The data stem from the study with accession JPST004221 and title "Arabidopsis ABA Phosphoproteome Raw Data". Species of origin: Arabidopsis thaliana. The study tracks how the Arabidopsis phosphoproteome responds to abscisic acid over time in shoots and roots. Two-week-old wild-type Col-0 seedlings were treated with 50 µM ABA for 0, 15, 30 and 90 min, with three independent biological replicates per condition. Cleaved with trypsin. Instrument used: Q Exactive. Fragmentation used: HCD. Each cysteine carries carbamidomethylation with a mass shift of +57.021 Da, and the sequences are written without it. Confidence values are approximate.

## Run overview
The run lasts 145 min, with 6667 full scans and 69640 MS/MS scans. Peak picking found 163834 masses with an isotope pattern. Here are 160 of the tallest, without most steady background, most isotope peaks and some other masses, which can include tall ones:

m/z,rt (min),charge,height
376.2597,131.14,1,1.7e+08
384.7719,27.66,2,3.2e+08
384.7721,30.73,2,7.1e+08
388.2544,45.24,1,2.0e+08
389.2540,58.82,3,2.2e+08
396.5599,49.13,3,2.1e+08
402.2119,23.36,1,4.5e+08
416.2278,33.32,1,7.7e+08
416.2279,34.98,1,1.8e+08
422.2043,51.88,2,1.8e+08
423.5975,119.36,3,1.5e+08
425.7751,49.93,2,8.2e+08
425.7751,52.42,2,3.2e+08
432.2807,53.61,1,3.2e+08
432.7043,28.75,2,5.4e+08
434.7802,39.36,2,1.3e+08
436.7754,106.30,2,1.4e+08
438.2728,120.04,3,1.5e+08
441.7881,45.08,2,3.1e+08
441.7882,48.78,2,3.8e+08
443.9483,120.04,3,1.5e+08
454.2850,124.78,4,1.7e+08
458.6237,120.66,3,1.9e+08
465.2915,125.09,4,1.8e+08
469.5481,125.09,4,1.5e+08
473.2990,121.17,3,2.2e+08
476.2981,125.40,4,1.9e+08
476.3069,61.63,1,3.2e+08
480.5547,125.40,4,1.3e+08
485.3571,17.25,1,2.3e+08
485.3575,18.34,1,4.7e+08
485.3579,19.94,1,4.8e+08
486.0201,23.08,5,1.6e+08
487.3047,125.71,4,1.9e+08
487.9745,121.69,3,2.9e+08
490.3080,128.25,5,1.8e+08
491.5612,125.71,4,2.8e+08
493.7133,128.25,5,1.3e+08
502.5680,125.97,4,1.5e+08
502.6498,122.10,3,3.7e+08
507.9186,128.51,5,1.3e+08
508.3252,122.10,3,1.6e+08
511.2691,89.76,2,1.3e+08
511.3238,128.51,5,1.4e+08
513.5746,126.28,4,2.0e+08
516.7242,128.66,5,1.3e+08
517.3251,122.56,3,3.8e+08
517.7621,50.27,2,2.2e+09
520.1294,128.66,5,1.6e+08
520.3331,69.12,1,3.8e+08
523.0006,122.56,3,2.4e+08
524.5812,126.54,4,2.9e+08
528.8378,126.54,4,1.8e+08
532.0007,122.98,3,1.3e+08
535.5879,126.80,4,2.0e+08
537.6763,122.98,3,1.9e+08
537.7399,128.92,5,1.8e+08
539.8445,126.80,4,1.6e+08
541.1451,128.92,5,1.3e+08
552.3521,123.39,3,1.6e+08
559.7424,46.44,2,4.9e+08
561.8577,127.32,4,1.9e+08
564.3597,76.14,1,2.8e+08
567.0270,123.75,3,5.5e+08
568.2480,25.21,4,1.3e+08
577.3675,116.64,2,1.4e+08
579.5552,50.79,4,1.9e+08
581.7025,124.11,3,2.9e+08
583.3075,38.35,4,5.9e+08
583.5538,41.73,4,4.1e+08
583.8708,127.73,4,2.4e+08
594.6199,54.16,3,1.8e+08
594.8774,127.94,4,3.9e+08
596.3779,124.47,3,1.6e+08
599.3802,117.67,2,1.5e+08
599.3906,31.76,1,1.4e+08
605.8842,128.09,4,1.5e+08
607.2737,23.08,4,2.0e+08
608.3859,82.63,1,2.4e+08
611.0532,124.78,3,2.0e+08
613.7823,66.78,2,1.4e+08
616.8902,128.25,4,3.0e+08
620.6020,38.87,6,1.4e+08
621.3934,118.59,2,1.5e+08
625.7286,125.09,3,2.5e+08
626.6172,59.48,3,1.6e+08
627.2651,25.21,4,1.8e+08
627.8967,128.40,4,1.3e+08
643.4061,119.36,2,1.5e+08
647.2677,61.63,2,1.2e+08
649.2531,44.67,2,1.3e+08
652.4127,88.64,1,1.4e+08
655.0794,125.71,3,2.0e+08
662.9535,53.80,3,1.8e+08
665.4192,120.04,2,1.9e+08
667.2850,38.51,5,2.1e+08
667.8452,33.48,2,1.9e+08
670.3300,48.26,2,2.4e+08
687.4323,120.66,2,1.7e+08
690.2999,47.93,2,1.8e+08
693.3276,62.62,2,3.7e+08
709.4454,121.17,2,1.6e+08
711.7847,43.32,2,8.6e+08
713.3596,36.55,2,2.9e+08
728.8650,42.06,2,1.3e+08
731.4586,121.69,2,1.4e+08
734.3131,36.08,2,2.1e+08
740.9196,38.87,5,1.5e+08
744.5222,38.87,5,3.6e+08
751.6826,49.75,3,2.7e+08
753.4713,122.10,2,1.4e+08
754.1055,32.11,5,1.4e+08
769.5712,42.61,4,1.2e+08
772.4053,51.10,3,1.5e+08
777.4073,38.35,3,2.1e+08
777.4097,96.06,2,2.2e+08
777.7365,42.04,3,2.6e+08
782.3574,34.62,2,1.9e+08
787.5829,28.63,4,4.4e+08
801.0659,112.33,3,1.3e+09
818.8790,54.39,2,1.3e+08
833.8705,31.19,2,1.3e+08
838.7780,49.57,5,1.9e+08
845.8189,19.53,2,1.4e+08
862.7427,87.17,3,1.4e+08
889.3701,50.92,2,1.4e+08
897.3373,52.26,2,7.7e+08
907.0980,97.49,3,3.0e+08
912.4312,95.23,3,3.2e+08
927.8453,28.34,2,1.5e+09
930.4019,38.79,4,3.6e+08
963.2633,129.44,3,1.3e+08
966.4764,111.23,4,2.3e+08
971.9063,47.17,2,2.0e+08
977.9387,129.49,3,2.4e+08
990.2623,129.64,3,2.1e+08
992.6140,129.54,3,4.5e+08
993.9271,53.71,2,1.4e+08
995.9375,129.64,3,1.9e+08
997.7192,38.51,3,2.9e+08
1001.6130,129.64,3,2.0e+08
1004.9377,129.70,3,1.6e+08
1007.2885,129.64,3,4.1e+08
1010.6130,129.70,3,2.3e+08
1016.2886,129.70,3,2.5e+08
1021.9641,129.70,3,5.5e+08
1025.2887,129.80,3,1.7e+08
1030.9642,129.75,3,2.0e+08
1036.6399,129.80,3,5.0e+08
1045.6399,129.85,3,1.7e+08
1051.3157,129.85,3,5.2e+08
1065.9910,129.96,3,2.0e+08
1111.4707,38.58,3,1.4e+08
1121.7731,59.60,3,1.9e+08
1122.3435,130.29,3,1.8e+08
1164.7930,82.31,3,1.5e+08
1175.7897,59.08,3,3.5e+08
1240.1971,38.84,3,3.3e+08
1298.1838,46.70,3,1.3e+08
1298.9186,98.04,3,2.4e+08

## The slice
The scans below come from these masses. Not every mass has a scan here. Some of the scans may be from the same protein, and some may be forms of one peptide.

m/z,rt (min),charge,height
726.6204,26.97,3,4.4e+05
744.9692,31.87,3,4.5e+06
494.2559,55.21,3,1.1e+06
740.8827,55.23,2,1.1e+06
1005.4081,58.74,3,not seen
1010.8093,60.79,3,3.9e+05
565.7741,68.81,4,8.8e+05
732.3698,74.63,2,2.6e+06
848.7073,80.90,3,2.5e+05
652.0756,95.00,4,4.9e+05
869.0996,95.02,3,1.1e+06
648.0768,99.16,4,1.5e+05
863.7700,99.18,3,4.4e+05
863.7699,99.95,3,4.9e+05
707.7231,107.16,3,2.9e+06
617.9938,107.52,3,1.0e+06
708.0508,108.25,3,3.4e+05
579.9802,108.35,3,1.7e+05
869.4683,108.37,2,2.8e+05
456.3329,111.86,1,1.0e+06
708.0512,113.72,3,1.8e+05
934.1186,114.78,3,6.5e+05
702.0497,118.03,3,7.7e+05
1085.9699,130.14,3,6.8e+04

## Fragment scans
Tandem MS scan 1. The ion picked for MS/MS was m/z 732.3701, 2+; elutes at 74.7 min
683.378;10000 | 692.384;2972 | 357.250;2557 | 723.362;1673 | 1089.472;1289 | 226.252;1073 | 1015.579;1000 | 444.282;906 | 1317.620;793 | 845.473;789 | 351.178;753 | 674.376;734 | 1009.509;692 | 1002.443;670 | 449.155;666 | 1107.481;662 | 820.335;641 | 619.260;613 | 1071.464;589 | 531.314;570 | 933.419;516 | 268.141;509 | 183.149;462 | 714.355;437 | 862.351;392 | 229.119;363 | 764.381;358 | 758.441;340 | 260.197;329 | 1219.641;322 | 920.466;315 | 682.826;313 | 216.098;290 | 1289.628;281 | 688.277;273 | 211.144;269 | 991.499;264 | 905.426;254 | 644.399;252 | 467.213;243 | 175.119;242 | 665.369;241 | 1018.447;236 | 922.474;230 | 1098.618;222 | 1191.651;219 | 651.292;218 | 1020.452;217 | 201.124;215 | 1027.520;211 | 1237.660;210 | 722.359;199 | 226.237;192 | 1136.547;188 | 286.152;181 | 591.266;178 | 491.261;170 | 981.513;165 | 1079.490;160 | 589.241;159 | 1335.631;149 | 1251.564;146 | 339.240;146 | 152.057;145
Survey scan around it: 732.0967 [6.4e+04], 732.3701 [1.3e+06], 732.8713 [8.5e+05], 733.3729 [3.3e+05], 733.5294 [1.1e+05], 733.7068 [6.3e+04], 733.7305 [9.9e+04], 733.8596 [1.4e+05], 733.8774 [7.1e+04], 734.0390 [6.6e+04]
Explained peaks: 260.20 y2 +LK, 357.25 y3 +P, 444.28 y4 +S, 531.31 y5 +S, 644.40 y6 +L, 758.44 y7 +N, 845.47 y8 +S, 1015.58 y10 +GL, 268.14 b2 +(pyro)-QR, 449.16 b3 +T(ph), 619.26 b5 +GL, 820.34 b7 +SN, 933.42 b8 +L, 467.21 b8²⁺, 1020.45 b9 +S, 1107.48 b10 +S, 1317.62 b12 +PL, 339.24 y3-H2O, 1098.62 y11-H3PO4, 351.18 b3-H3PO4, 688.28 b6-H2O, 722.36 b7-H3PO4, 922.47 b9-H3PO4, 1002.44 b9-H2O, 1009.51 b10-H3PO4, 1089.47 b10-H2O, 1219.64 b12-H3PO4, 591.27 a5, 905.43 a8, 1079.49 a10, 1289.63 a12, 683.38 p-H3PO4²⁺, 723.36 p-H2O²⁺, 183.15 internal PL-CO, 201.12 internal LS, 211.14 internal PL
Matches:
1. (pyro)-QRT(ph)GLSNLSSPLK (confidence 0.99)

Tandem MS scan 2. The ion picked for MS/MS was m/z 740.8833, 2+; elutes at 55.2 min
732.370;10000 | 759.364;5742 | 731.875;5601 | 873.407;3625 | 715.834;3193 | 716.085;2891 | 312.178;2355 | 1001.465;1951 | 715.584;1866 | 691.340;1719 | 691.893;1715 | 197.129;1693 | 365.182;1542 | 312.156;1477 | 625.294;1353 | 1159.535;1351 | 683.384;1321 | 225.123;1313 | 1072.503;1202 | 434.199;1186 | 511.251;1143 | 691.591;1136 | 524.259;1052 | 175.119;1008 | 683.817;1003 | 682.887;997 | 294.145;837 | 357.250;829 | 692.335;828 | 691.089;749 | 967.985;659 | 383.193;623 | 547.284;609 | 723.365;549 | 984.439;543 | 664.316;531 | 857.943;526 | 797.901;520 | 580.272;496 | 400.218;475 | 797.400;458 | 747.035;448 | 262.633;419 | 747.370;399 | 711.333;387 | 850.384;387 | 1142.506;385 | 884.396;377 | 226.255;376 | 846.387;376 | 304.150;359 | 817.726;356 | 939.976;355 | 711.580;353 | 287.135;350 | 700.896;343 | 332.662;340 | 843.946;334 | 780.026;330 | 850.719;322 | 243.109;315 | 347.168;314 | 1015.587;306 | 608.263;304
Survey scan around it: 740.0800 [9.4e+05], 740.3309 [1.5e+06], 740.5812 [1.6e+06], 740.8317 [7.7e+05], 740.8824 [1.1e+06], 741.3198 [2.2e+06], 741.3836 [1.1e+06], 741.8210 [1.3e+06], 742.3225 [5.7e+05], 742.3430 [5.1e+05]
Explained peaks: 357.25 y3 +PLK, 511.25 y9-NH3²⁺, 691.89 p-H3PO4²⁺, 731.88 p-H2O²⁺, 732.37 p-NH3²⁺
Matches:
1. QRTGLSNLSS(ph)PLK (confidence 0.15)
2. QRTGLS(ph)NLSSPLK (confidence 0.10)
3. QRTGLSNLS(ph)SPLK (confidence 0.10)
4. QRT(ph)GLSNLSSPLK (confidence 0.10)
The site of the modification is ambiguous.

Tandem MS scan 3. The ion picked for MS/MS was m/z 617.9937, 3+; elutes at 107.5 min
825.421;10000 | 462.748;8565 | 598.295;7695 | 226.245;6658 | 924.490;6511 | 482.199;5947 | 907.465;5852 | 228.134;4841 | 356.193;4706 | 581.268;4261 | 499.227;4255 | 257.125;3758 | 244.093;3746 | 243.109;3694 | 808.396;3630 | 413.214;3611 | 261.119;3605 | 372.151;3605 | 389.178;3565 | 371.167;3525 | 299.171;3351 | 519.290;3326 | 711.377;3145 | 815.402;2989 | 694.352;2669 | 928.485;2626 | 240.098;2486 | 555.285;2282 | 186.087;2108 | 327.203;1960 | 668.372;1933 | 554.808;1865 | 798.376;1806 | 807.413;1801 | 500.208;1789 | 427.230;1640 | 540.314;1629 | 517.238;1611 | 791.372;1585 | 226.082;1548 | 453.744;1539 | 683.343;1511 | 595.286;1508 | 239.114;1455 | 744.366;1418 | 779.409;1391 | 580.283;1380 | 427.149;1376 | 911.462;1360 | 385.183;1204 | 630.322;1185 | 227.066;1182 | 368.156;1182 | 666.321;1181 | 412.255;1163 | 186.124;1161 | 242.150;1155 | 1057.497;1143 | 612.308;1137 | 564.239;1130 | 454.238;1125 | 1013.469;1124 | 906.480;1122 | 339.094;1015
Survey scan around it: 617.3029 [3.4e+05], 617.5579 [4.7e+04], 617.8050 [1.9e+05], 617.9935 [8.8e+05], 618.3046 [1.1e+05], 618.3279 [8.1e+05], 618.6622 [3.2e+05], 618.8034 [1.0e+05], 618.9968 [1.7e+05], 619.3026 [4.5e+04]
Explained peaks: 261.12 y2 +QN, 389.18 y3 +Q, 517.24 y4 +Q, 630.32 y5 +L, 744.37 y6 +N, 815.40 y7 +A, 928.49 y8 +I, 243.11 b2 +QN, 499.23 b5 +ANA, 598.30 b6 +V, 711.38 b7 +L, 825.42 b8 +N, 924.49 b9 +V, 244.09 y2-NH3, 371.17 y3-H2O, 372.15 y3-NH3, 500.21 y4-NH3, 798.38 y7-NH3, 911.46 y8-NH3, 226.08 b2-NH3, 482.20 b5-NH3, 580.28 b6-H2O, 581.27 b6-NH3, 694.35 b7-NH3, 807.41 b8-H2O, 808.40 b8-NH3, 906.48 b9-H2O, 907.47 b9-NH3, 186.09 internal NA, 228.13 internal LN, 242.15 internal LQ, 257.13 internal QQ, 299.17 internal IAN, 327.20 internal VLN, 356.19 internal NLQ, 385.18 internal QQQ, 412.26 internal IANL, 427.23 internal ANLQ
Matches:
1. QNANAVLNVIANLQQQN (confidence 0.99)

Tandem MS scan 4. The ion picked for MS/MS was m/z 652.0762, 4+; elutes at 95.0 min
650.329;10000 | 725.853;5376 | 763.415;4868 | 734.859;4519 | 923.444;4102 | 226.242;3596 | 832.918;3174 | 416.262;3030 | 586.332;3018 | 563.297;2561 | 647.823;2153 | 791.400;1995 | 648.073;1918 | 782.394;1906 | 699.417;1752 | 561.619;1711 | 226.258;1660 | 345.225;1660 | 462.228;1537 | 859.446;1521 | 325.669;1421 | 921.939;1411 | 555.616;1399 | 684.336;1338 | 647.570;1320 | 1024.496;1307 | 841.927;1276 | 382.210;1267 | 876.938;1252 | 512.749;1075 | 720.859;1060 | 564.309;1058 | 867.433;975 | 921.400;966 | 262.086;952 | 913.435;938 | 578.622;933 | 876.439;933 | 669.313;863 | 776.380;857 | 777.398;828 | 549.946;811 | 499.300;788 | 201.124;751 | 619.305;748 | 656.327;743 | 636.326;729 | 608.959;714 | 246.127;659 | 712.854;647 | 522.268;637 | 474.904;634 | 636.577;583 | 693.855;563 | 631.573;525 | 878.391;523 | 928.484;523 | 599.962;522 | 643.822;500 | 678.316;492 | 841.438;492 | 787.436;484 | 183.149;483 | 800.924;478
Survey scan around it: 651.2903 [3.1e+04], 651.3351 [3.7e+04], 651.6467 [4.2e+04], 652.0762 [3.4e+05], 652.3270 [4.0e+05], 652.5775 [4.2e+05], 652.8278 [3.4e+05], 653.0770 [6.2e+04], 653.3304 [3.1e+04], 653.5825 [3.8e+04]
Explained peaks: 345.23 y3 +GIR, 416.26 y4 +A, 563.30 y5 +M(ox), 650.33 y6 +S, 325.67 y6²⁺, 763.42 y7 +L, 382.21 y7²⁺, 923.44 y8 +C, 462.23 y8²⁺, 1024.50 y9 +T, 512.75 y9²⁺, 928.48 b8, 684.34 b13²⁺, 734.86 b14²⁺ +T, 791.40 b15²⁺ +L, 841.93 b16²⁺ +T, 921.94 b17²⁺ +C, 499.30 y5-CH4SO, 586.33 y6-CH4SO, 699.42 y7-CH4SO, 859.45 y8-CH4SO, 725.85 b14-H2O²⁺, 782.39 b15-H2O²⁺, 832.92 b16-H2O²⁺, 913.44 b17-NH3²⁺, 183.15 a2, 647.57 p-H2O⁴⁺, 647.82 p-NH3⁴⁺, 201.12 internal LS, 262.09 internal TC, 648.07 p-NH3⁴⁺ M+1
Matches:
1. LPM(ox)ENTLIHSSAGTLTCLSM(ox)AGIR (confidence 0.90)

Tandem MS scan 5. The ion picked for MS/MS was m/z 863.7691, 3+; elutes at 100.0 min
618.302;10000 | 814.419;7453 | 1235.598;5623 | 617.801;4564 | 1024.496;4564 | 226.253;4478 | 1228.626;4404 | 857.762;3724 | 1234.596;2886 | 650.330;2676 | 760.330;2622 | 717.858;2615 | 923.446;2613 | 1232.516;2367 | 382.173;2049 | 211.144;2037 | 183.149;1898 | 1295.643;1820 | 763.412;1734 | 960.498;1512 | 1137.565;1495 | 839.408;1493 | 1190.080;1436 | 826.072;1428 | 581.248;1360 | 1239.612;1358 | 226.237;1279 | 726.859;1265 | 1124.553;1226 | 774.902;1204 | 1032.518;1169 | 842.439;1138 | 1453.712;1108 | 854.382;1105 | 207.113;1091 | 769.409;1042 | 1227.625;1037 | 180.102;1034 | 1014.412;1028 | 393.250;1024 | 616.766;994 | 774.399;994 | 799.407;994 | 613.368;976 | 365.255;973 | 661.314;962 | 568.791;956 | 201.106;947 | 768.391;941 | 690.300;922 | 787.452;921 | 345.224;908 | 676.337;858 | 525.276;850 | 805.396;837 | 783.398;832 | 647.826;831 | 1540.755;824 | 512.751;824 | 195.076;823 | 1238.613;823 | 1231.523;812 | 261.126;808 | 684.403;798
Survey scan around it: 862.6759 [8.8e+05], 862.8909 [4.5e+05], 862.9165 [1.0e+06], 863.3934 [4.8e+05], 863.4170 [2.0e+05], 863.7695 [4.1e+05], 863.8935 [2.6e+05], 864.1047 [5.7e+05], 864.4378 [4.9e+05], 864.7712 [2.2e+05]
Compared with scan 4, this peptide measures about 15.99 Da lighter. Recurring here: that scan's y3, y6, y7, y8, y9 and y9²⁺. Shifted by that mass, divided by the ion's charge: that scan's b13²⁺ to 676.34, b14²⁺ to 726.86, b15²⁺ to 783.40.
Explained peaks: 345.22 y3 +GIR, 650.33 y6 +SM(ox)A, 763.41 y7 +L, 923.45 y8 +C, 1024.50 y9 +T, 512.75 y9²⁺, 1137.57 y10 +L, 1238.61 y11 +T, 1295.64 y12 +G, 1453.71 y14 +SA, 1540.76 y15 +S, 839.41 y16²⁺ +H, 1124.55 y21²⁺, 1190.08 y22²⁺ +M, 826.07 y23³⁺ +P, 211.14 b2 +LP, 799.41 b7, 525.28 b9²⁺ +IH, 568.79 b10²⁺ +S, 647.83 b12²⁺ +SA, 676.34 b13²⁺ +G, 726.86 b14²⁺ +T, 783.40 b15²⁺ +L, 960.50 y9-CH4SO, 1032.52 b9-NH3, 717.86 b14-H2O²⁺, 774.40 b15-H2O²⁺, 774.90 b15-NH3²⁺, 183.15 a2, 857.76 p-H2O³⁺
Matches:
1. LPMENTLIHSSAGTLTCLSM(ox)AGIR (confidence 0.99)

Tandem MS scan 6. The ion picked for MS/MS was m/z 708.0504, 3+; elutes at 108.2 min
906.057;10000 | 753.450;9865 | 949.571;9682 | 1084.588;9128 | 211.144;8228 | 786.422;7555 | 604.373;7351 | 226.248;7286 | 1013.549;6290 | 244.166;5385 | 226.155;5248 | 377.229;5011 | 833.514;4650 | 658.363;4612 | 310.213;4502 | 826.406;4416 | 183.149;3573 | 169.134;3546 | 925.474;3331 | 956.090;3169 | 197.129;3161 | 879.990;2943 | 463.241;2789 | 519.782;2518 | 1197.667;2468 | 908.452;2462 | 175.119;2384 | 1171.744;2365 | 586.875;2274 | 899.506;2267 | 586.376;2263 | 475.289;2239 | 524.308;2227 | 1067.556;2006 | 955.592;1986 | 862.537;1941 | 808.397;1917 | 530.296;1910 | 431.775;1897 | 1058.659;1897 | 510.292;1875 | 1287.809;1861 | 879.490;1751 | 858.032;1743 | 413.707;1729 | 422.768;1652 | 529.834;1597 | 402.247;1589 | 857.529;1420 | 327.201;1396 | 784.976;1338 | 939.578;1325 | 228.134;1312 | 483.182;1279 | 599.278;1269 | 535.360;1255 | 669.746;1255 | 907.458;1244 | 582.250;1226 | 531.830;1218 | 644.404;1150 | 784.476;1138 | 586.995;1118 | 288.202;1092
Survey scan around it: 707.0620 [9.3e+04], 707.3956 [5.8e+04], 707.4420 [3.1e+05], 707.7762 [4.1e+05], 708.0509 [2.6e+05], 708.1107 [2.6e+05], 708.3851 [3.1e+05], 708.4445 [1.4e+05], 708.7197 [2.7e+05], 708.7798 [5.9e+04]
Explained peaks: 175.12 y1 +R, 288.20 y2 +L, 402.25 y3 +N, 658.36 y5 +QQ, 786.42 y6 +Q, 899.51 y7 +L, 1013.55 y8 +N, 1084.59 y9 +A, 1197.67 y10 +I, 599.28 b6, 826.41 b8 +LN, 925.47 b9 +V, 1067.56 y9-NH3, 483.18 b5-NH3, 582.25 b6-NH3, 808.40 b8-H2O, 907.46 b9-H2O, 908.45 b9-NH3, 327.20 internal VLN
Matches:
1. QNAN(deam)AVLNVIANLQQQNLR (confidence 0.50)
2. QN(deam)ANAVLNVIANLQQQNLR (confidence 0.50)
The site of the modification is ambiguous.

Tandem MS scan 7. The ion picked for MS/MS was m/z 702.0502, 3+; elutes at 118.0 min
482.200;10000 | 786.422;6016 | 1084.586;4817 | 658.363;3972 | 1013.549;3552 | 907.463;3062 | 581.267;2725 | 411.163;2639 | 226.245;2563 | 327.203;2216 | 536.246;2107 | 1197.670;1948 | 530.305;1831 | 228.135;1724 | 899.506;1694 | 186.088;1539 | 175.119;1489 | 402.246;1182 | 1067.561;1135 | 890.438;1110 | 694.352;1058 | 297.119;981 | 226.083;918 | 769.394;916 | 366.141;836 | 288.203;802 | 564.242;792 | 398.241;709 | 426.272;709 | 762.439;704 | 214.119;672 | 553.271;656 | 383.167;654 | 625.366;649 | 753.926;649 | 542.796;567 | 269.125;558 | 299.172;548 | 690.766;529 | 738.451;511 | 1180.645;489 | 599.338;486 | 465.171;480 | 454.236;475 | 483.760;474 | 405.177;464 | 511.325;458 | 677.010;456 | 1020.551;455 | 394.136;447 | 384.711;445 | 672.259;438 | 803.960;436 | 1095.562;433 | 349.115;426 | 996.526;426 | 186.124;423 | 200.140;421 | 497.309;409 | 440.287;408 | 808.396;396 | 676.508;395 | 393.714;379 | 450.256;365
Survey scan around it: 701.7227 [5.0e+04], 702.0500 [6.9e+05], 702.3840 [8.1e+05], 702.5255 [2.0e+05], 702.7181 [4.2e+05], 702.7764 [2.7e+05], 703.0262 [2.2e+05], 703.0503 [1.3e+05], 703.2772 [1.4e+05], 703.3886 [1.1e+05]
Explained peaks: 175.12 y1 +R, 288.20 y2 +L, 402.25 y3 +N, 530.31 y4 +Q, 658.36 y5 +Q, 786.42 y6 +Q, 393.71 y6²⁺, 899.51 y7 +L, 450.26 y7²⁺, 1013.55 y8 +N, 1084.59 y9 +A, 542.80 y9²⁺, 1197.67 y10 +I, 599.34 y10²⁺, 762.44 y13²⁺ +LNV, 226.08 b2 +(pyro)-QN, 297.12 b3 +A, 411.16 b4 +N, 482.20 b5 +A, 581.27 b6 +V, 694.35 b7 +L, 808.40 b8 +N, 907.46 b9 +V, 1020.55 b10 +I, 769.39 y6-NH3, 996.53 y8-NH3, 1067.56 y9-NH3, 1180.65 y10-NH3, 753.93 y13-NH3²⁺, 394.14 b4-NH3, 465.17 b5-NH3, 564.24 b6-NH3, 890.44 b9-NH3, 269.13 a3, 383.17 a4, 553.27 a6, 186.09 internal NA, 186.12 internal NV-CO, 200.14 internal LN-CO, 214.12 internal NV, 228.14 internal LN, 299.17 internal IAN, 327.20 internal VLN, 398.24 internal NAVL, 426.27 internal VLNV, 440.29 internal LNVI
Matches:
1. (pyro)-QNANAVLNVIANLQQQNLR (confidence 0.99)

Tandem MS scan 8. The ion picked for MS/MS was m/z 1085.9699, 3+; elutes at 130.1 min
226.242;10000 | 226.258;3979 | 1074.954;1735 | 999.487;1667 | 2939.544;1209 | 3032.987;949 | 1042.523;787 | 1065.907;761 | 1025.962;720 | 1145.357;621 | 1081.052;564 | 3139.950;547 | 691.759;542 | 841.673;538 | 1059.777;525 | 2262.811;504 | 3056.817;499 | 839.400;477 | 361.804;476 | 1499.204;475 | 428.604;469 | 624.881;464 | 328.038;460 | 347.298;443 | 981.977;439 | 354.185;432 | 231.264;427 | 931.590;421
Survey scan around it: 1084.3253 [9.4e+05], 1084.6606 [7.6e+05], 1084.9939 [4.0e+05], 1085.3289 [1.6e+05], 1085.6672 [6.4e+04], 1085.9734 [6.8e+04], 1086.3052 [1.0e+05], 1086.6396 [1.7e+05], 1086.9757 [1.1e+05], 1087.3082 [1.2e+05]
Explained peaks: -
Matches: unknown

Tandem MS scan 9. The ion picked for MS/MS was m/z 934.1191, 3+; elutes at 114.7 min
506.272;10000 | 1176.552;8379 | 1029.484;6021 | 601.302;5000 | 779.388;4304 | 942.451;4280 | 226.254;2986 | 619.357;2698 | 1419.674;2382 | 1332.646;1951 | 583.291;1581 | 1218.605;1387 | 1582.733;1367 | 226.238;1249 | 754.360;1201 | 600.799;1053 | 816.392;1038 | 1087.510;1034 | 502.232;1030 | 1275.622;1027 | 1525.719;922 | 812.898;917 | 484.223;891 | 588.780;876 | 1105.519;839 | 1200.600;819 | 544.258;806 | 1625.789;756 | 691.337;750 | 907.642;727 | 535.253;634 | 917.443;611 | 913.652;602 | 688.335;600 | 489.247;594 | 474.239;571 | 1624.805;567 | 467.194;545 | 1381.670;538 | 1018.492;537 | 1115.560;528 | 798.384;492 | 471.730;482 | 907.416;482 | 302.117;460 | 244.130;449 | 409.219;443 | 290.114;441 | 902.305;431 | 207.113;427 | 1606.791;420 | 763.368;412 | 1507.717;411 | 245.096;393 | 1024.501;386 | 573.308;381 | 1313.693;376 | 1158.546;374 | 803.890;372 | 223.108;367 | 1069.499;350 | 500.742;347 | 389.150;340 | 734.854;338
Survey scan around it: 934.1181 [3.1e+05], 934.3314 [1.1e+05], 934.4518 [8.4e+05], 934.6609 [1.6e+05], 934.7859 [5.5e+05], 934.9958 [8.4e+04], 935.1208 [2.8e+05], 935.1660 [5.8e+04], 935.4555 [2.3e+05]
Explained peaks: 409.22 y3 +SFR, 506.27 y4 +P, 619.36 y5 +L, 779.39 y6 +C, 942.45 y7 +Y, 471.73 y7²⁺, 1029.48 y8 +S, 1176.55 y9 +F, 588.78 y9²⁺, 1275.62 y10 +V, 1332.65 y11 +G, 1419.67 y12 +S, 1582.73 y13 +Y, 302.12 b3 +GPM(ox), 389.15 b4 +S, 502.23 b5 +L, 601.30 b6 +V, 688.34 b7 +S, 816.39 b8 +Q, 917.44 b9 +T, 1018.49 b10 +T, 1105.52 b11 +S, 1218.61 b12 +L, 1381.67 b13 +Y, 1525.72 b15 +SG, 1624.81 b16 +V, 489.25 y4-NH3, 1158.55 y9-H2O, 484.22 b5-H2O, 583.29 b6-H2O, 798.38 b8-H2O, 1087.51 b11-H2O, 1200.60 b12-H2O, 1507.72 b15-H2O, 1606.79 b16-H2O, 474.24 a5, 573.31 a6, 244.13 internal SGV, 245.10 internal PM(ox)
Matches:
1. GPM(ox)SLVSQTTSLYSGVFSYCLPSFR (confidence 0.99)

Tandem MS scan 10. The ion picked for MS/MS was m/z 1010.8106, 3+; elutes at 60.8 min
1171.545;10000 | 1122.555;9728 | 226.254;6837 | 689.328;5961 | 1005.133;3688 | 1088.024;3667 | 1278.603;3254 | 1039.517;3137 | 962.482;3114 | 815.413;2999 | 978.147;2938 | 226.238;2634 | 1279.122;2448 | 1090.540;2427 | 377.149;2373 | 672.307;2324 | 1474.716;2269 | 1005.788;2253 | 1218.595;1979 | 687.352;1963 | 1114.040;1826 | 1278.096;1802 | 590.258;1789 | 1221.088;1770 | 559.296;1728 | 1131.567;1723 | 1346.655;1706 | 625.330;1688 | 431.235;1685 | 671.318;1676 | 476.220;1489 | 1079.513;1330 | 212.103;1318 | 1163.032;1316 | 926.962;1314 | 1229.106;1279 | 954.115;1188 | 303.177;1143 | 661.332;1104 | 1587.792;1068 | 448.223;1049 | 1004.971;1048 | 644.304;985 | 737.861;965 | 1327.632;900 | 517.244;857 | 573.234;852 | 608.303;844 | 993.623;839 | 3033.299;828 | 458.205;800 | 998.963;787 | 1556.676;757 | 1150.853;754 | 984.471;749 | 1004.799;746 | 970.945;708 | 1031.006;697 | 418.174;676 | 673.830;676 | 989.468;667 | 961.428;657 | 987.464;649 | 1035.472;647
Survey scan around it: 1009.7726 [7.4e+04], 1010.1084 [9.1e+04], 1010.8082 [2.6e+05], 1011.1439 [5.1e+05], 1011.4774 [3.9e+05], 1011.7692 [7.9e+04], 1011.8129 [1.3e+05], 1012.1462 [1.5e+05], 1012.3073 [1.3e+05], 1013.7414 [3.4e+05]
Explained peaks: 303.18 y2 +QR, 431.24 y3 +Q, 559.30 y4 +Q, 687.35 y5 +Q, 815.41 y6 +Q, 962.48 y7 +F, 1090.54 y8 +Q, 1218.60 y9 +Q, 1346.66 y10 +Q, 673.83 y10²⁺, 1474.72 y11 +Q, 737.86 y11²⁺, 1587.79 y12 +I, 926.96 y14²⁺ +HQ, 1039.52 y16²⁺ +PQ, 1171.55 y18²⁺ +PS(ph), 1221.09 y19²⁺ +V, 1278.10 y20²⁺ +N, 1327.63 y21²⁺ +V, 377.15 b4, 476.22 b5 +V, 590.26 b6 +N, 689.33 b7 +V, 1556.68 b14, 970.95 b17²⁺ +QQQ, 1031.01 y16-NH3²⁺, 1122.56 y18-H3PO4²⁺, 1163.03 y18-NH3²⁺, 1229.11 y20-H3PO4²⁺, 212.10 b3-H2O, 458.21 b5-H2O, 573.23 b6-NH3, 625.33 b7-CH4SO, 671.32 b7-H2O, 672.31 b7-NH3, 448.22 a5, 661.33 a7, 978.15 p-H3PO4³⁺, 989.47 p-CH4SO³⁺, 1004.80 p-H2O³⁺, 1005.13 p-NH3³⁺, 418.17 internal GM(ox)VN, 1278.60 y20²⁺ M+1
Matches:
1. ATGM(ox)VNVPS(ph)PQHQIQQQQFQQQQQR (confidence 0.99)

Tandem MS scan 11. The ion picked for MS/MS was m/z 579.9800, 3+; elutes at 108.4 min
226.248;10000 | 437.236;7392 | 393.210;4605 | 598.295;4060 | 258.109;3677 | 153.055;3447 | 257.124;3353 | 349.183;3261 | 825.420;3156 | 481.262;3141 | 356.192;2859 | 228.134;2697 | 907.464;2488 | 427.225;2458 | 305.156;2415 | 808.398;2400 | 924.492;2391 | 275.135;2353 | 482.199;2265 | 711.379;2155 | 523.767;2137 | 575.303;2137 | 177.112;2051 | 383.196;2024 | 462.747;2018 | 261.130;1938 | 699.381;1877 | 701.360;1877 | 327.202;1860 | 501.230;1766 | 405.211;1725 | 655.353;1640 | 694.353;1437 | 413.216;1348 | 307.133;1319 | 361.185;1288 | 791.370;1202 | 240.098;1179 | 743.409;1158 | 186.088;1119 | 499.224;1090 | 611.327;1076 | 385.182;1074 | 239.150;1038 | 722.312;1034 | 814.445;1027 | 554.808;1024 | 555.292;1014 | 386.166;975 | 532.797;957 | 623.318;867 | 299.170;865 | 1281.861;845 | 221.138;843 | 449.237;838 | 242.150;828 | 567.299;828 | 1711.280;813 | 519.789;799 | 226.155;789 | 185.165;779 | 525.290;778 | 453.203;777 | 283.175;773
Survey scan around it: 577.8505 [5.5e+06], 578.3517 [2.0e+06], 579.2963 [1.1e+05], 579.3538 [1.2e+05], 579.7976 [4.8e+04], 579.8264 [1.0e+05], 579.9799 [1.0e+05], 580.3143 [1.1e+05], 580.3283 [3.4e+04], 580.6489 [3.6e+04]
Compared with scan 3, this peptide measures about 114.04 Da lighter. Recurring here: that scan's b5, b6, b7, b8 and b9. Moved by the same mass: that scan's y3 to 275.14 (y2 here), y7 to 701.36 (y6 here), y8 to 814.45 (y7 here).
Explained peaks: 275.14 y2 +QQ, 701.36 y6, 814.45 y7 +I, 499.22 b5, 598.30 b6 +V, 711.38 b7 +L, 825.42 b8 +N, 924.49 b9 +V, 257.12 y2-H2O, 258.11 y2-NH3, 385.18 y3-H2O, 386.17 y3-NH3, 482.20 b5-NH3, 694.35 b7-NH3, 808.40 b8-NH3, 907.46 b9-NH3, 299.17 internal IAN, 327.20 internal VLN, 356.19 internal NLQ
Matches:
1. QNANAVLNVIANLQQQ (confidence 0.90)

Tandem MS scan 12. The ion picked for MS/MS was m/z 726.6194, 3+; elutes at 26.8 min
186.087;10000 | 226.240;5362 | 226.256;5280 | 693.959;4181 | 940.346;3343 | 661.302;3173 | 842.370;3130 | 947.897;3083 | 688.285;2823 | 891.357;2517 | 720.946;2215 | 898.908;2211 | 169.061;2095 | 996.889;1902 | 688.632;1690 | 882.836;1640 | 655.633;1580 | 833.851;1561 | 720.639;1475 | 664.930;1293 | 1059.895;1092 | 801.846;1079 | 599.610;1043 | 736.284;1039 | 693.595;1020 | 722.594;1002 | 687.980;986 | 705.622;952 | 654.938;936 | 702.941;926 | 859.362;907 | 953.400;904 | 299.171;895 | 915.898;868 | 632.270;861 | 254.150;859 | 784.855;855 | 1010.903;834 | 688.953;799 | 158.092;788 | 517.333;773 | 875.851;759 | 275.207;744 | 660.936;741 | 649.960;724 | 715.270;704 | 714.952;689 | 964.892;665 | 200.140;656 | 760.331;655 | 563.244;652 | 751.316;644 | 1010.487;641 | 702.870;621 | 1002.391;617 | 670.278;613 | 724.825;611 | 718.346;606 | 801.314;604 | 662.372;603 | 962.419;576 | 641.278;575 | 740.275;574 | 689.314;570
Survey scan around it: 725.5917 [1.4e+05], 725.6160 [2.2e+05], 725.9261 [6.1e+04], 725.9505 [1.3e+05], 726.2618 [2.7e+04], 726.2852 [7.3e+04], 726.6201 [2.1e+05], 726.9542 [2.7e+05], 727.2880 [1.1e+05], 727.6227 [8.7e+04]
Explained peaks: 275.21 y2 +KK, 517.33 y4 +EI, 882.84 y13²⁺, 940.35 y14²⁺ +D, 996.89 y15²⁺ +L, 664.93 y15³⁺, 702.94 y16³⁺ +N, 186.09 b2 +AN, 299.17 b3 +L, 563.24 y9-H3PO4²⁺, 736.28 y11-NH3²⁺, 760.33 y12-H3PO4²⁺, 833.85 y13-H3PO4²⁺, 891.36 y14-H3PO4²⁺, 947.90 y15-H3PO4²⁺, 964.89 y15-CH4SO²⁺, 169.06 b2-NH3, 801.31 b7-NH3, 158.09 a2, 693.96 p-H3PO4³⁺, 720.95 p-NH3³⁺
Matches:
1. ANLDM(ox)EQHS(ph)S(ph)ENEEIKK (confidence 0.90)

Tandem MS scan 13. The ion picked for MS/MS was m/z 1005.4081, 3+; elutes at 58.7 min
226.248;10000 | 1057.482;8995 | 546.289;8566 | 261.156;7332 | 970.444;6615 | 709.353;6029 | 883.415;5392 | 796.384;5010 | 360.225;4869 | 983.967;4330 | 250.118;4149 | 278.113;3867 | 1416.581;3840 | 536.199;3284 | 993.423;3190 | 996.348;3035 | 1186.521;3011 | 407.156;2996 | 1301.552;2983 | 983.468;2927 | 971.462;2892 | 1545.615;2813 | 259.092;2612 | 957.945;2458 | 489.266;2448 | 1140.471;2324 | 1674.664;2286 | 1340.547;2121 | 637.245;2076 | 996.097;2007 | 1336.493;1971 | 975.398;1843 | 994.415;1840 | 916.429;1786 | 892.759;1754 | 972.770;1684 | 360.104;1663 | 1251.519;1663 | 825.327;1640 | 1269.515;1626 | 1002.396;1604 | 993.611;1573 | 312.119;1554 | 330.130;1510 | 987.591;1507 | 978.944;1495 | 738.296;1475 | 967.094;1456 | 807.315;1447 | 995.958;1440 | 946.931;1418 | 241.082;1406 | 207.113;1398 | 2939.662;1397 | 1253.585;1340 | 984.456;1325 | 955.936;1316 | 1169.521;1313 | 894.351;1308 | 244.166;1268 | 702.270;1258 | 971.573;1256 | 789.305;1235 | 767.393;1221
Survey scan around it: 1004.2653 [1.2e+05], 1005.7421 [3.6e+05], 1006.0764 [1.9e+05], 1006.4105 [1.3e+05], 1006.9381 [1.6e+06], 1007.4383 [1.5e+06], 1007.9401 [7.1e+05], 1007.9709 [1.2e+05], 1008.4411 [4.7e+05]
Explained peaks: 261.16 y2 +NK, 360.23 y3 +V, 489.27 y4 +E, 546.29 y5 +G, 709.35 y6 +Y, 796.38 y7 +S, 883.42 y8 +S, 970.44 y9 +S, 1057.48 y10 +S, 1186.52 y11 +E, 1301.55 y12 +D, 1416.58 y13 +D, 1545.62 y14 +E, 1674.66 y15 +E, 1002.40 y18²⁺ +EEA, 278.11 b2 +NY, 407.16 b3 +E, 536.20 b4 +E, 637.25 b5 +T, 738.30 b6 +T, 825.33 b7 +S, 1140.47 b10 +SVE, 1269.52 b11 +E, 1340.55 b12 +A, 807.32 b7-H2O, 894.35 b8-H2O, 993.42 b9-H2O, 250.12 a2, 241.08 internal EE-H2O, 259.09 internal EE, 312.12 internal EEA-H2O, 330.13 internal EEA, 360.10 internal EDD
Matches:
1. NYEETTSSVEEAEEDDESSSSYGEVNK (confidence 0.99)

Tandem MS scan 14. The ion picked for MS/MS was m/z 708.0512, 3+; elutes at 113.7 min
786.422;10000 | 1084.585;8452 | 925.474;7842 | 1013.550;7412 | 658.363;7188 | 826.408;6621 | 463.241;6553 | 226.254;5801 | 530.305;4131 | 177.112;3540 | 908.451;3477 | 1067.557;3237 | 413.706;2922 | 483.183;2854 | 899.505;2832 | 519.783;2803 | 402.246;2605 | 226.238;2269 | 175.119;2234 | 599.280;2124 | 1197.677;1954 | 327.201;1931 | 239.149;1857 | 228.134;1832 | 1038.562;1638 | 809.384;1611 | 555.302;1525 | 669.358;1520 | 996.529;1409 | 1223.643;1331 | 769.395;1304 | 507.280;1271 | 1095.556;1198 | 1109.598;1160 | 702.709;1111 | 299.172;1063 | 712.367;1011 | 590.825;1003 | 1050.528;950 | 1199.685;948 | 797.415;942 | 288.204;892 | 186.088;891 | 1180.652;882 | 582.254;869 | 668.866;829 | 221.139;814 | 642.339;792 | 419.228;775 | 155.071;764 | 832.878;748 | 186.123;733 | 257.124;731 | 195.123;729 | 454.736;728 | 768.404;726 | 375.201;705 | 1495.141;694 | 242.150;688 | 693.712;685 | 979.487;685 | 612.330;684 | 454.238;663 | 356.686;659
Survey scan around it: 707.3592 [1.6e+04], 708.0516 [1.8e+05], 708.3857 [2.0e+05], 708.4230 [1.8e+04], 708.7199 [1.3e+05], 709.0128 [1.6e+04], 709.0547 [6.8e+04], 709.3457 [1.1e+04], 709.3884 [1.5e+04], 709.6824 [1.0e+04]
Compared with scan 7, this peptide measures about 18.00 Da heavier. The peaks in common include that scan's y3, y4, y5, y6, y7, y8, y9 and y10. Moved by the same mass: scan 7's b6 to 599.28, b7 to 712.37, b8 to 826.41, b9 to 925.47, b10 to 1038.56.
Explained peaks: 175.12 y1 +R, 288.20 y2 +L, 402.25 y3 +N, 530.31 y4 +Q, 658.36 y5 +Q, 786.42 y6 +Q, 899.51 y7 +L, 1013.55 y8 +N, 507.28 y8²⁺, 1084.59 y9 +A, 1197.68 y10 +I, 599.28 b6, 712.37 b7 +L, 826.41 b8 +N, 925.47 b9 +V, 1038.56 b10 +I, 1109.60 b11 +A, 1223.64 b12 +N, 769.40 y6-NH3, 996.53 y8-NH3, 1067.56 y9-NH3, 1180.65 y10-NH3, 590.83 y10-NH3²⁺, 483.18 b5-NH3, 582.25 b6-NH3, 809.38 b8-NH3, 908.45 b9-NH3, 186.09 internal AN, 228.13 internal LN, 242.15 internal LQ, 257.12 internal QQ, 299.17 internal IAN, 327.20 internal VLN
Matches:
1. QN(deam)ANAVLNVIANLQQQNLR (confidence 0.50)
2. QNAN(deam)AVLNVIANLQQQNLR (confidence 0.50)
The site of the modification is ambiguous.

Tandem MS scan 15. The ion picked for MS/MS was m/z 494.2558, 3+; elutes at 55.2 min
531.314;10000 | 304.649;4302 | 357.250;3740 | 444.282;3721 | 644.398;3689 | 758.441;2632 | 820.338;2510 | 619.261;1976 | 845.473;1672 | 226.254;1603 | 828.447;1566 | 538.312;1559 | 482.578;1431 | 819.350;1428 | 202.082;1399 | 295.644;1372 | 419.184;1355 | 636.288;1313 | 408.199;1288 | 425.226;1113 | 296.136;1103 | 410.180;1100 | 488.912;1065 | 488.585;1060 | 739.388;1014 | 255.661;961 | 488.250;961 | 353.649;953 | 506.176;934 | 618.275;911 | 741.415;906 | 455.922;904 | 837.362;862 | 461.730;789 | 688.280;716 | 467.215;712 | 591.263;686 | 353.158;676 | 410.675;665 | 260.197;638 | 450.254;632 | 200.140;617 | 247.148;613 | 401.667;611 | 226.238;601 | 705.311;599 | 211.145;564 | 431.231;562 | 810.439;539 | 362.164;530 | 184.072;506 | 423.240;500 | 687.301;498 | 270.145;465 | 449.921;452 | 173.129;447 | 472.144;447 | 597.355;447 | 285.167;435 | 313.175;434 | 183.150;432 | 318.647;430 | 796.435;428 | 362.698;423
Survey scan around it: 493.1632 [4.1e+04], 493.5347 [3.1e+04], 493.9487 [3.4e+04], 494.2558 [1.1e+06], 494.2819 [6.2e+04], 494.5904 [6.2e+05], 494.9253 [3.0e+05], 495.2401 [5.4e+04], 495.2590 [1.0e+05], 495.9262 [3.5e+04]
Against scan 1, this peptide measures about 17.02 Da heavier. Shared peaks include scan 1's y2, y3, y4, y5, y6, y7 and y8. Shifted by that mass: that scan's b2 to 285.17, b5 to 636.29, b7 to 837.36.
Explained peaks: 260.20 y2 +LK, 357.25 y3 +P, 444.28 y4 +S, 531.31 y5 +S, 644.40 y6 +L, 758.44 y7 +N, 845.47 y8 +S, 423.24 y8²⁺, 285.17 b2 +QR, 636.29 b5 +T(ph)GL, 318.65 b5²⁺, 362.16 b6²⁺ +S, 837.36 b7 +N, 419.18 b7²⁺, 741.42 y7-NH3, 828.45 y8-NH3, 425.23 b4-H3PO4, 506.18 b4-NH3, 538.31 b5-H3PO4, 618.28 b5-H2O, 619.26 b5-NH3, 705.31 b6-H2O, 313.18 b6-H3PO4²⁺, 353.16 b6-H2O²⁺, 353.65 b6-NH3²⁺, 739.39 b7-H3PO4, 819.35 b7-H2O, 820.34 b7-NH3, 410.18 b7-H2O²⁺, 410.68 b7-NH3²⁺, 467.22 b8-NH3²⁺, 488.25 p-H2O³⁺, 488.59 p-NH3³⁺, 183.15 internal PL-CO, 184.07 internal SN-H2O, 202.08 internal SN, 211.15 internal PL
Matches:
1. QRT(ph)GLSNLSSPLK (confidence 0.99)

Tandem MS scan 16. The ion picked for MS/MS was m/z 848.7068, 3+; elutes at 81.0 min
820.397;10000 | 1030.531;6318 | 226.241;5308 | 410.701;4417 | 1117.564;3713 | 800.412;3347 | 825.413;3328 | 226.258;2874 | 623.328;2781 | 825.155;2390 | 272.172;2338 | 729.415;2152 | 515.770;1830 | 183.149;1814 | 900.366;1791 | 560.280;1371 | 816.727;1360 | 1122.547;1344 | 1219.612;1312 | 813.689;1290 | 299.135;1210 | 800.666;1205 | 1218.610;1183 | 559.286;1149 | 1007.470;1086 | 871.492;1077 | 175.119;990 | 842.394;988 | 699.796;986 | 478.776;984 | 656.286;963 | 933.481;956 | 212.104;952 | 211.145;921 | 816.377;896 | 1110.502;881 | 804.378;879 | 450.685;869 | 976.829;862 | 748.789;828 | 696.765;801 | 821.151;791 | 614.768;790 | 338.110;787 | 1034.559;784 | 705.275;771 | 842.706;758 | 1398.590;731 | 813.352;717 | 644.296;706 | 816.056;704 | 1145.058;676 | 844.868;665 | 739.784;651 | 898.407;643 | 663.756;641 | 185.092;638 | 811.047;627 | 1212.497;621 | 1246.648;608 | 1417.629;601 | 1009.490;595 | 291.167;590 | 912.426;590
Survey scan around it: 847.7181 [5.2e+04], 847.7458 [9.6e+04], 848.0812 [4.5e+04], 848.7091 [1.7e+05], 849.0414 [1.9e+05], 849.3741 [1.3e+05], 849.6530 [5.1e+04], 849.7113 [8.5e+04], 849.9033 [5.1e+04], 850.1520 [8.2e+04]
Explained peaks: 175.12 y1 +R, 272.17 y2 +P, 560.28 y5 +SNS, 820.40 y7 +PY, 410.70 y7²⁺, 933.48 y8 +L, 1030.53 y9 +P, 515.77 y9²⁺, 1117.56 y10 +S, 559.29 y10²⁺, 1218.61 y11 +T, 212.10 b3-H2O, 299.14 b4-H3PO4, 898.41 b10-H3PO4, 816.06 p-H3PO4³⁺, 842.71 p-H2O³⁺, 1219.61 y11 M+1
Matches:
1. SAAS(ph)PSGPNFDNTTSPLPYSNSPR (confidence 0.55)
2. S(ph)AASPSGPNFDNTTSPLPYSNSPR (confidence 0.30)
The site of the modification is ambiguous.

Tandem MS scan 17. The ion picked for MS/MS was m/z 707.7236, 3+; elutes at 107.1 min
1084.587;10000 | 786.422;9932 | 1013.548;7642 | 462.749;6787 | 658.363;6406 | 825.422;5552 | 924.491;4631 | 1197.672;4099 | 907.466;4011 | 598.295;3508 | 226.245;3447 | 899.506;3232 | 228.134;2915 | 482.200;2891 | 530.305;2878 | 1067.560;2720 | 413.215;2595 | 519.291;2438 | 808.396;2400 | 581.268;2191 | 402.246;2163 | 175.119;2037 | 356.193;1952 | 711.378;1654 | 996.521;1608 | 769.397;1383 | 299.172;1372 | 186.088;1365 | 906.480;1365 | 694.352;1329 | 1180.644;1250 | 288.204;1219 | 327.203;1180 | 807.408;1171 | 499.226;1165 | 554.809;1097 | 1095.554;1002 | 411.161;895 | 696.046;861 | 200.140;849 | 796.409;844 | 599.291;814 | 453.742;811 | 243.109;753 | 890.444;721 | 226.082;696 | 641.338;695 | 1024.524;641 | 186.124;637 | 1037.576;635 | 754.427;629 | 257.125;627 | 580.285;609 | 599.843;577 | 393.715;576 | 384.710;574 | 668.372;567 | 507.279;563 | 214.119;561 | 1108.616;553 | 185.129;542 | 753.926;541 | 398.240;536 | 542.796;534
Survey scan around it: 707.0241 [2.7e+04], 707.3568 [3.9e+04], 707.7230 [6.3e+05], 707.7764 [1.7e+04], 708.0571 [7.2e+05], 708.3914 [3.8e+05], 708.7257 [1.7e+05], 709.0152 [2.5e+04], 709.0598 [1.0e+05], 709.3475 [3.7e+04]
Relative to scan 7, this peptide measures about 17.02 Da heavier. Recurring here: that scan's y5, y6, y6²⁺, y7, y8, y9, y9²⁺ and y10. Moved by the same mass: scan 7's b2 to 243.11, b5 to 499.23, b6 to 598.30, b7 to 711.38, b8 to 825.42.
Explained peaks: 175.12 y1 +R, 288.20 y2 +L, 402.25 y3 +N, 530.31 y4 +Q, 658.36 y5 +Q, 786.42 y6 +Q, 393.72 y6²⁺, 899.51 y7 +L, 1013.55 y8 +N, 507.28 y8²⁺, 1084.59 y9 +A, 542.80 y9²⁺, 1197.67 y10 +I, 243.11 b2 +QN, 499.23 b5 +ANA, 598.30 b6 +V, 711.38 b7 +L, 825.42 b8 +N, 924.49 b9 +V, 1037.58 b10 +I, 1108.62 b11 +A, 641.34 y5-NH3, 769.40 y6-NH3, 996.52 y8-NH3, 1067.56 y9-NH3, 1180.64 y10-NH3, 753.93 y13-NH3²⁺, 226.08 b2-NH3, 411.16 b4-NH3, 482.20 b5-NH3, 580.29 b6-H2O, 581.27 b6-NH3, 694.35 b7-NH3, 807.41 b8-H2O, 808.40 b8-NH3, 906.48 b9-H2O, 907.47 b9-NH3, 185.13 internal IA, 186.09 internal NA, 186.12 internal NV-CO, 200.14 internal LN-CO, 214.12 internal NV, 228.13 internal LN, 257.13 internal QQ, 299.17 internal IAN, 327.20 internal VLN, 356.19 internal NLQ, 398.24 internal NAVL, 754.43 y13-NH3²⁺ M+1
Matches:
1. QNANAVLNVIANLQQQNLR (confidence 0.99)

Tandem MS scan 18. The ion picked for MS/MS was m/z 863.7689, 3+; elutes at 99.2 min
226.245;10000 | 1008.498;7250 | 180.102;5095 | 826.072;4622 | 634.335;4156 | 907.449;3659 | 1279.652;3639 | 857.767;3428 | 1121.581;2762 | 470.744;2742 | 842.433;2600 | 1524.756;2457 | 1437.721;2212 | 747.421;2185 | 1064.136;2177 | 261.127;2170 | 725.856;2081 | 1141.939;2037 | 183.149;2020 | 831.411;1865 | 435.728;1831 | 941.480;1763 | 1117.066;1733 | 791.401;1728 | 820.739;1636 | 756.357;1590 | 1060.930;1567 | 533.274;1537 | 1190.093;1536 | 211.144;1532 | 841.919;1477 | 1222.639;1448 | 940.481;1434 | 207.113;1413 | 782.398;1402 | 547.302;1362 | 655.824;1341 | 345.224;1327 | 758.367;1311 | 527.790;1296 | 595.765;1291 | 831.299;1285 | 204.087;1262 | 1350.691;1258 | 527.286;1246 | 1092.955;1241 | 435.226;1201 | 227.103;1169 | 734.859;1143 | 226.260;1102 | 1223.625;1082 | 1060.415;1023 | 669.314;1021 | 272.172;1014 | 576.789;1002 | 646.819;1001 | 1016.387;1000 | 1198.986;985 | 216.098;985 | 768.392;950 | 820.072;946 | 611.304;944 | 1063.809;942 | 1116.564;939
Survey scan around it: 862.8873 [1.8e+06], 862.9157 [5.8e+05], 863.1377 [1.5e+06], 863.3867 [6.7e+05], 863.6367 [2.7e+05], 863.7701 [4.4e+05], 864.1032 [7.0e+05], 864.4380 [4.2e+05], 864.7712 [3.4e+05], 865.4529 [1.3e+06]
Same precursor as scan 5. A modification may sit on another residue here, which would move the fragments between the two sites. Recurring here: that scan's b2, y3 and y23³⁺.
Explained peaks: 345.22 y3 +GIR, 547.30 y5 +MA, 634.34 y6 +S, 747.42 y7 +L, 907.45 y8 +C, 1008.50 y9 +T, 1121.58 y10 +L, 1222.64 y11 +T, 1279.65 y12 +G, 1350.69 y13 +A, 1437.72 y14 +S, 1524.76 y15 +S, 831.41 y16²⁺ +H, 1116.56 y21²⁺, 826.07 y23³⁺ +PM(ox), 211.14 b2 +LP, 533.27 b9²⁺, 576.79 b10²⁺ +S, 655.82 b12²⁺ +SA, 734.86 b14²⁺ +GT, 791.40 b15²⁺ +L, 841.92 b16²⁺ +T, 611.30 b11-H2O²⁺, 646.82 b12-H2O²⁺, 725.86 b14-H2O²⁺, 782.40 b15-H2O²⁺, 183.15 a2, 842.43 p-CH4SO³⁺, 857.77 p-H2O³⁺, 216.10 internal NT, 1117.07 y21²⁺ M+1
Matches:
1. LPM(ox)ENTLIHSSAGTLTCLSMAGIR (confidence 0.99)

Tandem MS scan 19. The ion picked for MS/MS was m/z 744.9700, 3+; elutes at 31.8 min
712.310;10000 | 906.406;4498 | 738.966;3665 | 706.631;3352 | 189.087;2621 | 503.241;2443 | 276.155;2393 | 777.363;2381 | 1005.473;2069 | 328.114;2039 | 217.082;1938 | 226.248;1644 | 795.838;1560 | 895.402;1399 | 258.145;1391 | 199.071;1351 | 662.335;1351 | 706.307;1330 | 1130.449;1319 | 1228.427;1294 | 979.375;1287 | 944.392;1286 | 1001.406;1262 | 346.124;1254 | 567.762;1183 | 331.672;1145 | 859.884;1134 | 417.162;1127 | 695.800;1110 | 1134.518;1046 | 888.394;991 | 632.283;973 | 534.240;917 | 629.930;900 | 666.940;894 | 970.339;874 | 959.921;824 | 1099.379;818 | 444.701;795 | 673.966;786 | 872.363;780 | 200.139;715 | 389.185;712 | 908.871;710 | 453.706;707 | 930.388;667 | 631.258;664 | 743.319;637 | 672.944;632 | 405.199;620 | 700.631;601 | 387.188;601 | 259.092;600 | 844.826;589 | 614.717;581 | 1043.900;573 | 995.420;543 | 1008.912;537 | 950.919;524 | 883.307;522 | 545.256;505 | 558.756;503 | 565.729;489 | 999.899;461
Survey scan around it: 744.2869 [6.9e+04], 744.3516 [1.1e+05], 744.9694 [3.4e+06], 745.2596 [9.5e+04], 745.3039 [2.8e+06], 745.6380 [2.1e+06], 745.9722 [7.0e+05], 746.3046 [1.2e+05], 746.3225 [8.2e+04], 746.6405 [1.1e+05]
Explained peaks: 276.16 y2 +EK, 405.20 y3 +E, 534.24 y4 +E, 662.34 y5 +K, 331.67 y5²⁺, 777.36 y6 +D, 389.19 y6²⁺, 906.41 y7 +E, 453.71 y7²⁺, 1005.47 y8 +V, 503.24 y8²⁺, 1134.52 y9 +E, 567.76 y9²⁺, 632.28 y10²⁺ +E, 844.83 y13²⁺ +S(ph)EE, 908.87 y14²⁺ +K, 944.39 y15²⁺ +A, 629.93 y15³⁺, 1008.91 y16²⁺ +E, 672.94 y16³⁺, 706.63 y17³⁺ +T, 217.08 b2 +DT, 346.12 b3 +E, 417.16 b4 +A, 545.26 b5 +K, 970.34 b8 +S(ph)EE, 1099.38 b9 +E, 1228.43 b10 +E, 614.72 b10²⁺, 979.38 b16²⁺, 1043.90 b17²⁺ +E, 258.15 y2-H2O, 387.19 y3-H2O, 888.39 y7-H2O, 444.70 y7-H2O²⁺, 558.76 y9-H2O²⁺, 795.84 y13-H3PO4²⁺, 859.88 y14-H3PO4²⁺, 895.40 y15-H3PO4²⁺, 959.92 y16-H3PO4²⁺, 999.90 y16-H2O²⁺, 199.07 b2-H2O, 328.11 b3-H2O, 743.32 b7-H3PO4, 872.36 b8-H3PO4, 1001.41 b9-H3PO4, 1130.45 b10-H3PO4, 565.73 b10-H3PO4²⁺, 930.39 b16-H3PO4²⁺, 189.09 a2, 712.31 p-H3PO4³⁺, 738.97 p-H2O³⁺, 200.14 internal AK, 259.09 internal EE
Matches:
1. DTEAKS(ph)EEEEVEDKEEEK (confidence 0.99)

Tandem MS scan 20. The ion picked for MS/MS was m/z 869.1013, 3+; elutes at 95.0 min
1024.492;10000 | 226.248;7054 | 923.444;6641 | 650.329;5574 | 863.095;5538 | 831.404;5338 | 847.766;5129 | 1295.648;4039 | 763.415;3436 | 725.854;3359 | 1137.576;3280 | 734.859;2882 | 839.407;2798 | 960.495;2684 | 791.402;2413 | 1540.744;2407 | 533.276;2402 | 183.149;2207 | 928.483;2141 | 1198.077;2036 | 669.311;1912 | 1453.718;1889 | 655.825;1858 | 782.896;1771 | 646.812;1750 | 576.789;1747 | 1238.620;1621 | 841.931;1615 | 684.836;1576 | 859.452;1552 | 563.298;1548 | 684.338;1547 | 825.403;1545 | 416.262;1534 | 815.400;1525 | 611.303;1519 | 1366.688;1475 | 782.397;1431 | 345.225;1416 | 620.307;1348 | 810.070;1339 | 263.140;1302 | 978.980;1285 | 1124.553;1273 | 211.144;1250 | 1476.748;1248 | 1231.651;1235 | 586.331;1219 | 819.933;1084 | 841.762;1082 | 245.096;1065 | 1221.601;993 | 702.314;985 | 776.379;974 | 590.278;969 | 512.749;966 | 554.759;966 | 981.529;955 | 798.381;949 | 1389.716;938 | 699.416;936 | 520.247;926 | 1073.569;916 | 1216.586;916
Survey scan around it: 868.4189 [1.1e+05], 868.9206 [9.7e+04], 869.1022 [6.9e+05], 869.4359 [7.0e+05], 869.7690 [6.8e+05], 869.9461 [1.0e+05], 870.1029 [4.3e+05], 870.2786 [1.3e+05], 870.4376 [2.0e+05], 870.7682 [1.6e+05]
The same neutral mass as scan 4, at another charge and at about the same time. Recurring here: scan 4's y3, y4, y5, y6, y7, y8, y9 and y9²⁺.
Explained peaks: 345.23 y3 +GIR, 416.26 y4 +A, 563.30 y5 +M(ox), 650.33 y6 +S, 763.42 y7 +L, 923.44 y8 +C, 1024.49 y9 +T, 512.75 y9²⁺, 1137.58 y10 +L, 1238.62 y11 +T, 1295.65 y12 +G, 1366.69 y13 +A, 1453.72 y14 +S, 1540.74 y15 +S, 839.41 y16²⁺ +H, 1124.55 y21²⁺, 1198.08 y22²⁺ +M(ox), 831.40 y23³⁺ +P, 211.14 b2 +LP, 702.31 b6, 815.40 b7 +L, 928.48 b8 +I, 533.28 b9²⁺ +H, 576.79 b10²⁺ +S, 620.31 b11²⁺ +S, 655.83 b12²⁺ +A, 684.34 b13²⁺ +G, 734.86 b14²⁺ +T, 791.40 b15²⁺ +L, 841.93 b16²⁺ +T, 586.33 y6-CH4SO, 699.42 y7-CH4SO, 859.45 y8-CH4SO, 960.50 y9-CH4SO, 1231.65 y12-CH4SO, 1389.72 y14-CH4SO, 1476.75 y15-CH4SO, 1221.60 b11-H2O, 611.30 b11-H2O²⁺, 725.85 b14-H2O²⁺, 782.40 b15-H2O²⁺, 782.90 b15-NH3²⁺, 183.15 a2, 847.77 p-CH4SO³⁺, 863.10 p-H2O³⁺, 245.10 internal PM(ox), 684.84 b13²⁺ M+1
Matches:
1. LPM(ox)ENTLIHSSAGTLTCLSM(ox)AGIR (confidence 0.99)

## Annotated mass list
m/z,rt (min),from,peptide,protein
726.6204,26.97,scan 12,ANLDM(ox)EQHS(ph)S(ph)ENEEIKK,RH27
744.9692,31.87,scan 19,DTEAKS(ph)EEEEVEDKEEEK,RH27
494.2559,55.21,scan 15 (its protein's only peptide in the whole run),QRT(ph)GLSNLSSPLK,B''DELTA (rests on one peptide)
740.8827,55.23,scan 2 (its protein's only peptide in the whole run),QRTGLSNLSS(ph)PLK (only a guess),"B''DELTA, if the peptide is right (rests on one peptide)"
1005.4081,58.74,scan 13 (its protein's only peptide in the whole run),NYEETTSSVEEAEEDDESSSSYGEVNK,CAO (rests on one peptide)
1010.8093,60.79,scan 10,ATGM(ox)VNVPS(ph)PQHQIQQQQFQQQQQR,MED8
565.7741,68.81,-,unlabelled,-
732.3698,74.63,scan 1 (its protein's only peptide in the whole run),(pyro)-QRT(ph)GLSNLSSPLK,B''DELTA (rests on one peptide)
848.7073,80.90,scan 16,SAAS(ph)PSGPNFDNTTSPLPYSNSPR (site uncertain),MED8
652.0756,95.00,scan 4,LPM(ox)ENTLIHSSAGTLTCLSM(ox)AGIR,AED3
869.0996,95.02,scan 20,LPM(ox)ENTLIHSSAGTLTCLSM(ox)AGIR,AED3
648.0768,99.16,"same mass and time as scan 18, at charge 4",LPM(ox)ENTLIHSSAGTLTCLSMAGIR,AED3
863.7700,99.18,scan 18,LPM(ox)ENTLIHSSAGTLTCLSMAGIR,AED3
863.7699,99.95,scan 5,LPMENTLIHSSAGTLTCLSM(ox)AGIR,AED3
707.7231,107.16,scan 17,QNANAVLNVIANLQQQNLR,AED3
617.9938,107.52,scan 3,QNANAVLNVIANLQQQN,AED3
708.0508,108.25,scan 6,QNAN(deam)AVLNVIANLQQQNLR (site uncertain),AED3
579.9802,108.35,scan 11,QNANAVLNVIANLQQQ,AED3
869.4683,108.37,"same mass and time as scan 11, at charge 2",QNANAVLNVIANLQQQ,AED3
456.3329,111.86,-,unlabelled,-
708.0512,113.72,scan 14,QN(deam)ANAVLNVIANLQQQNLR (site uncertain),AED3
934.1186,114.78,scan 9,GPM(ox)SLVSQTTSLYSGVFSYCLPSFR,AED3
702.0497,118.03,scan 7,(pyro)-QNANAVLNVIANLQQQNLR,AED3
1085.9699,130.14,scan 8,unlabelled,-

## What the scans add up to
- Scans 3, 4, 5, 6, 7, 9, 11, 14, 17, 18 and 20: 5 peptides of Aspartyl protease AED3 (AED3, O04496). These scans cover residues 236-260 and 389-431 of its 449 residues.
- Scans 10 and 16: 2 peptides of Mediator of RNA polymerase II transcription subunit 8 (MED8, Q4V3C1). These scans cover residues 261-309 of its 524 residues.
- Scans 12 and 19: 2 peptides of DEAD-box ATP-dependent RNA helicase 27 (RH27, Q9SB89). These scans cover residues 2-18 and 126-143 of its 633 residues.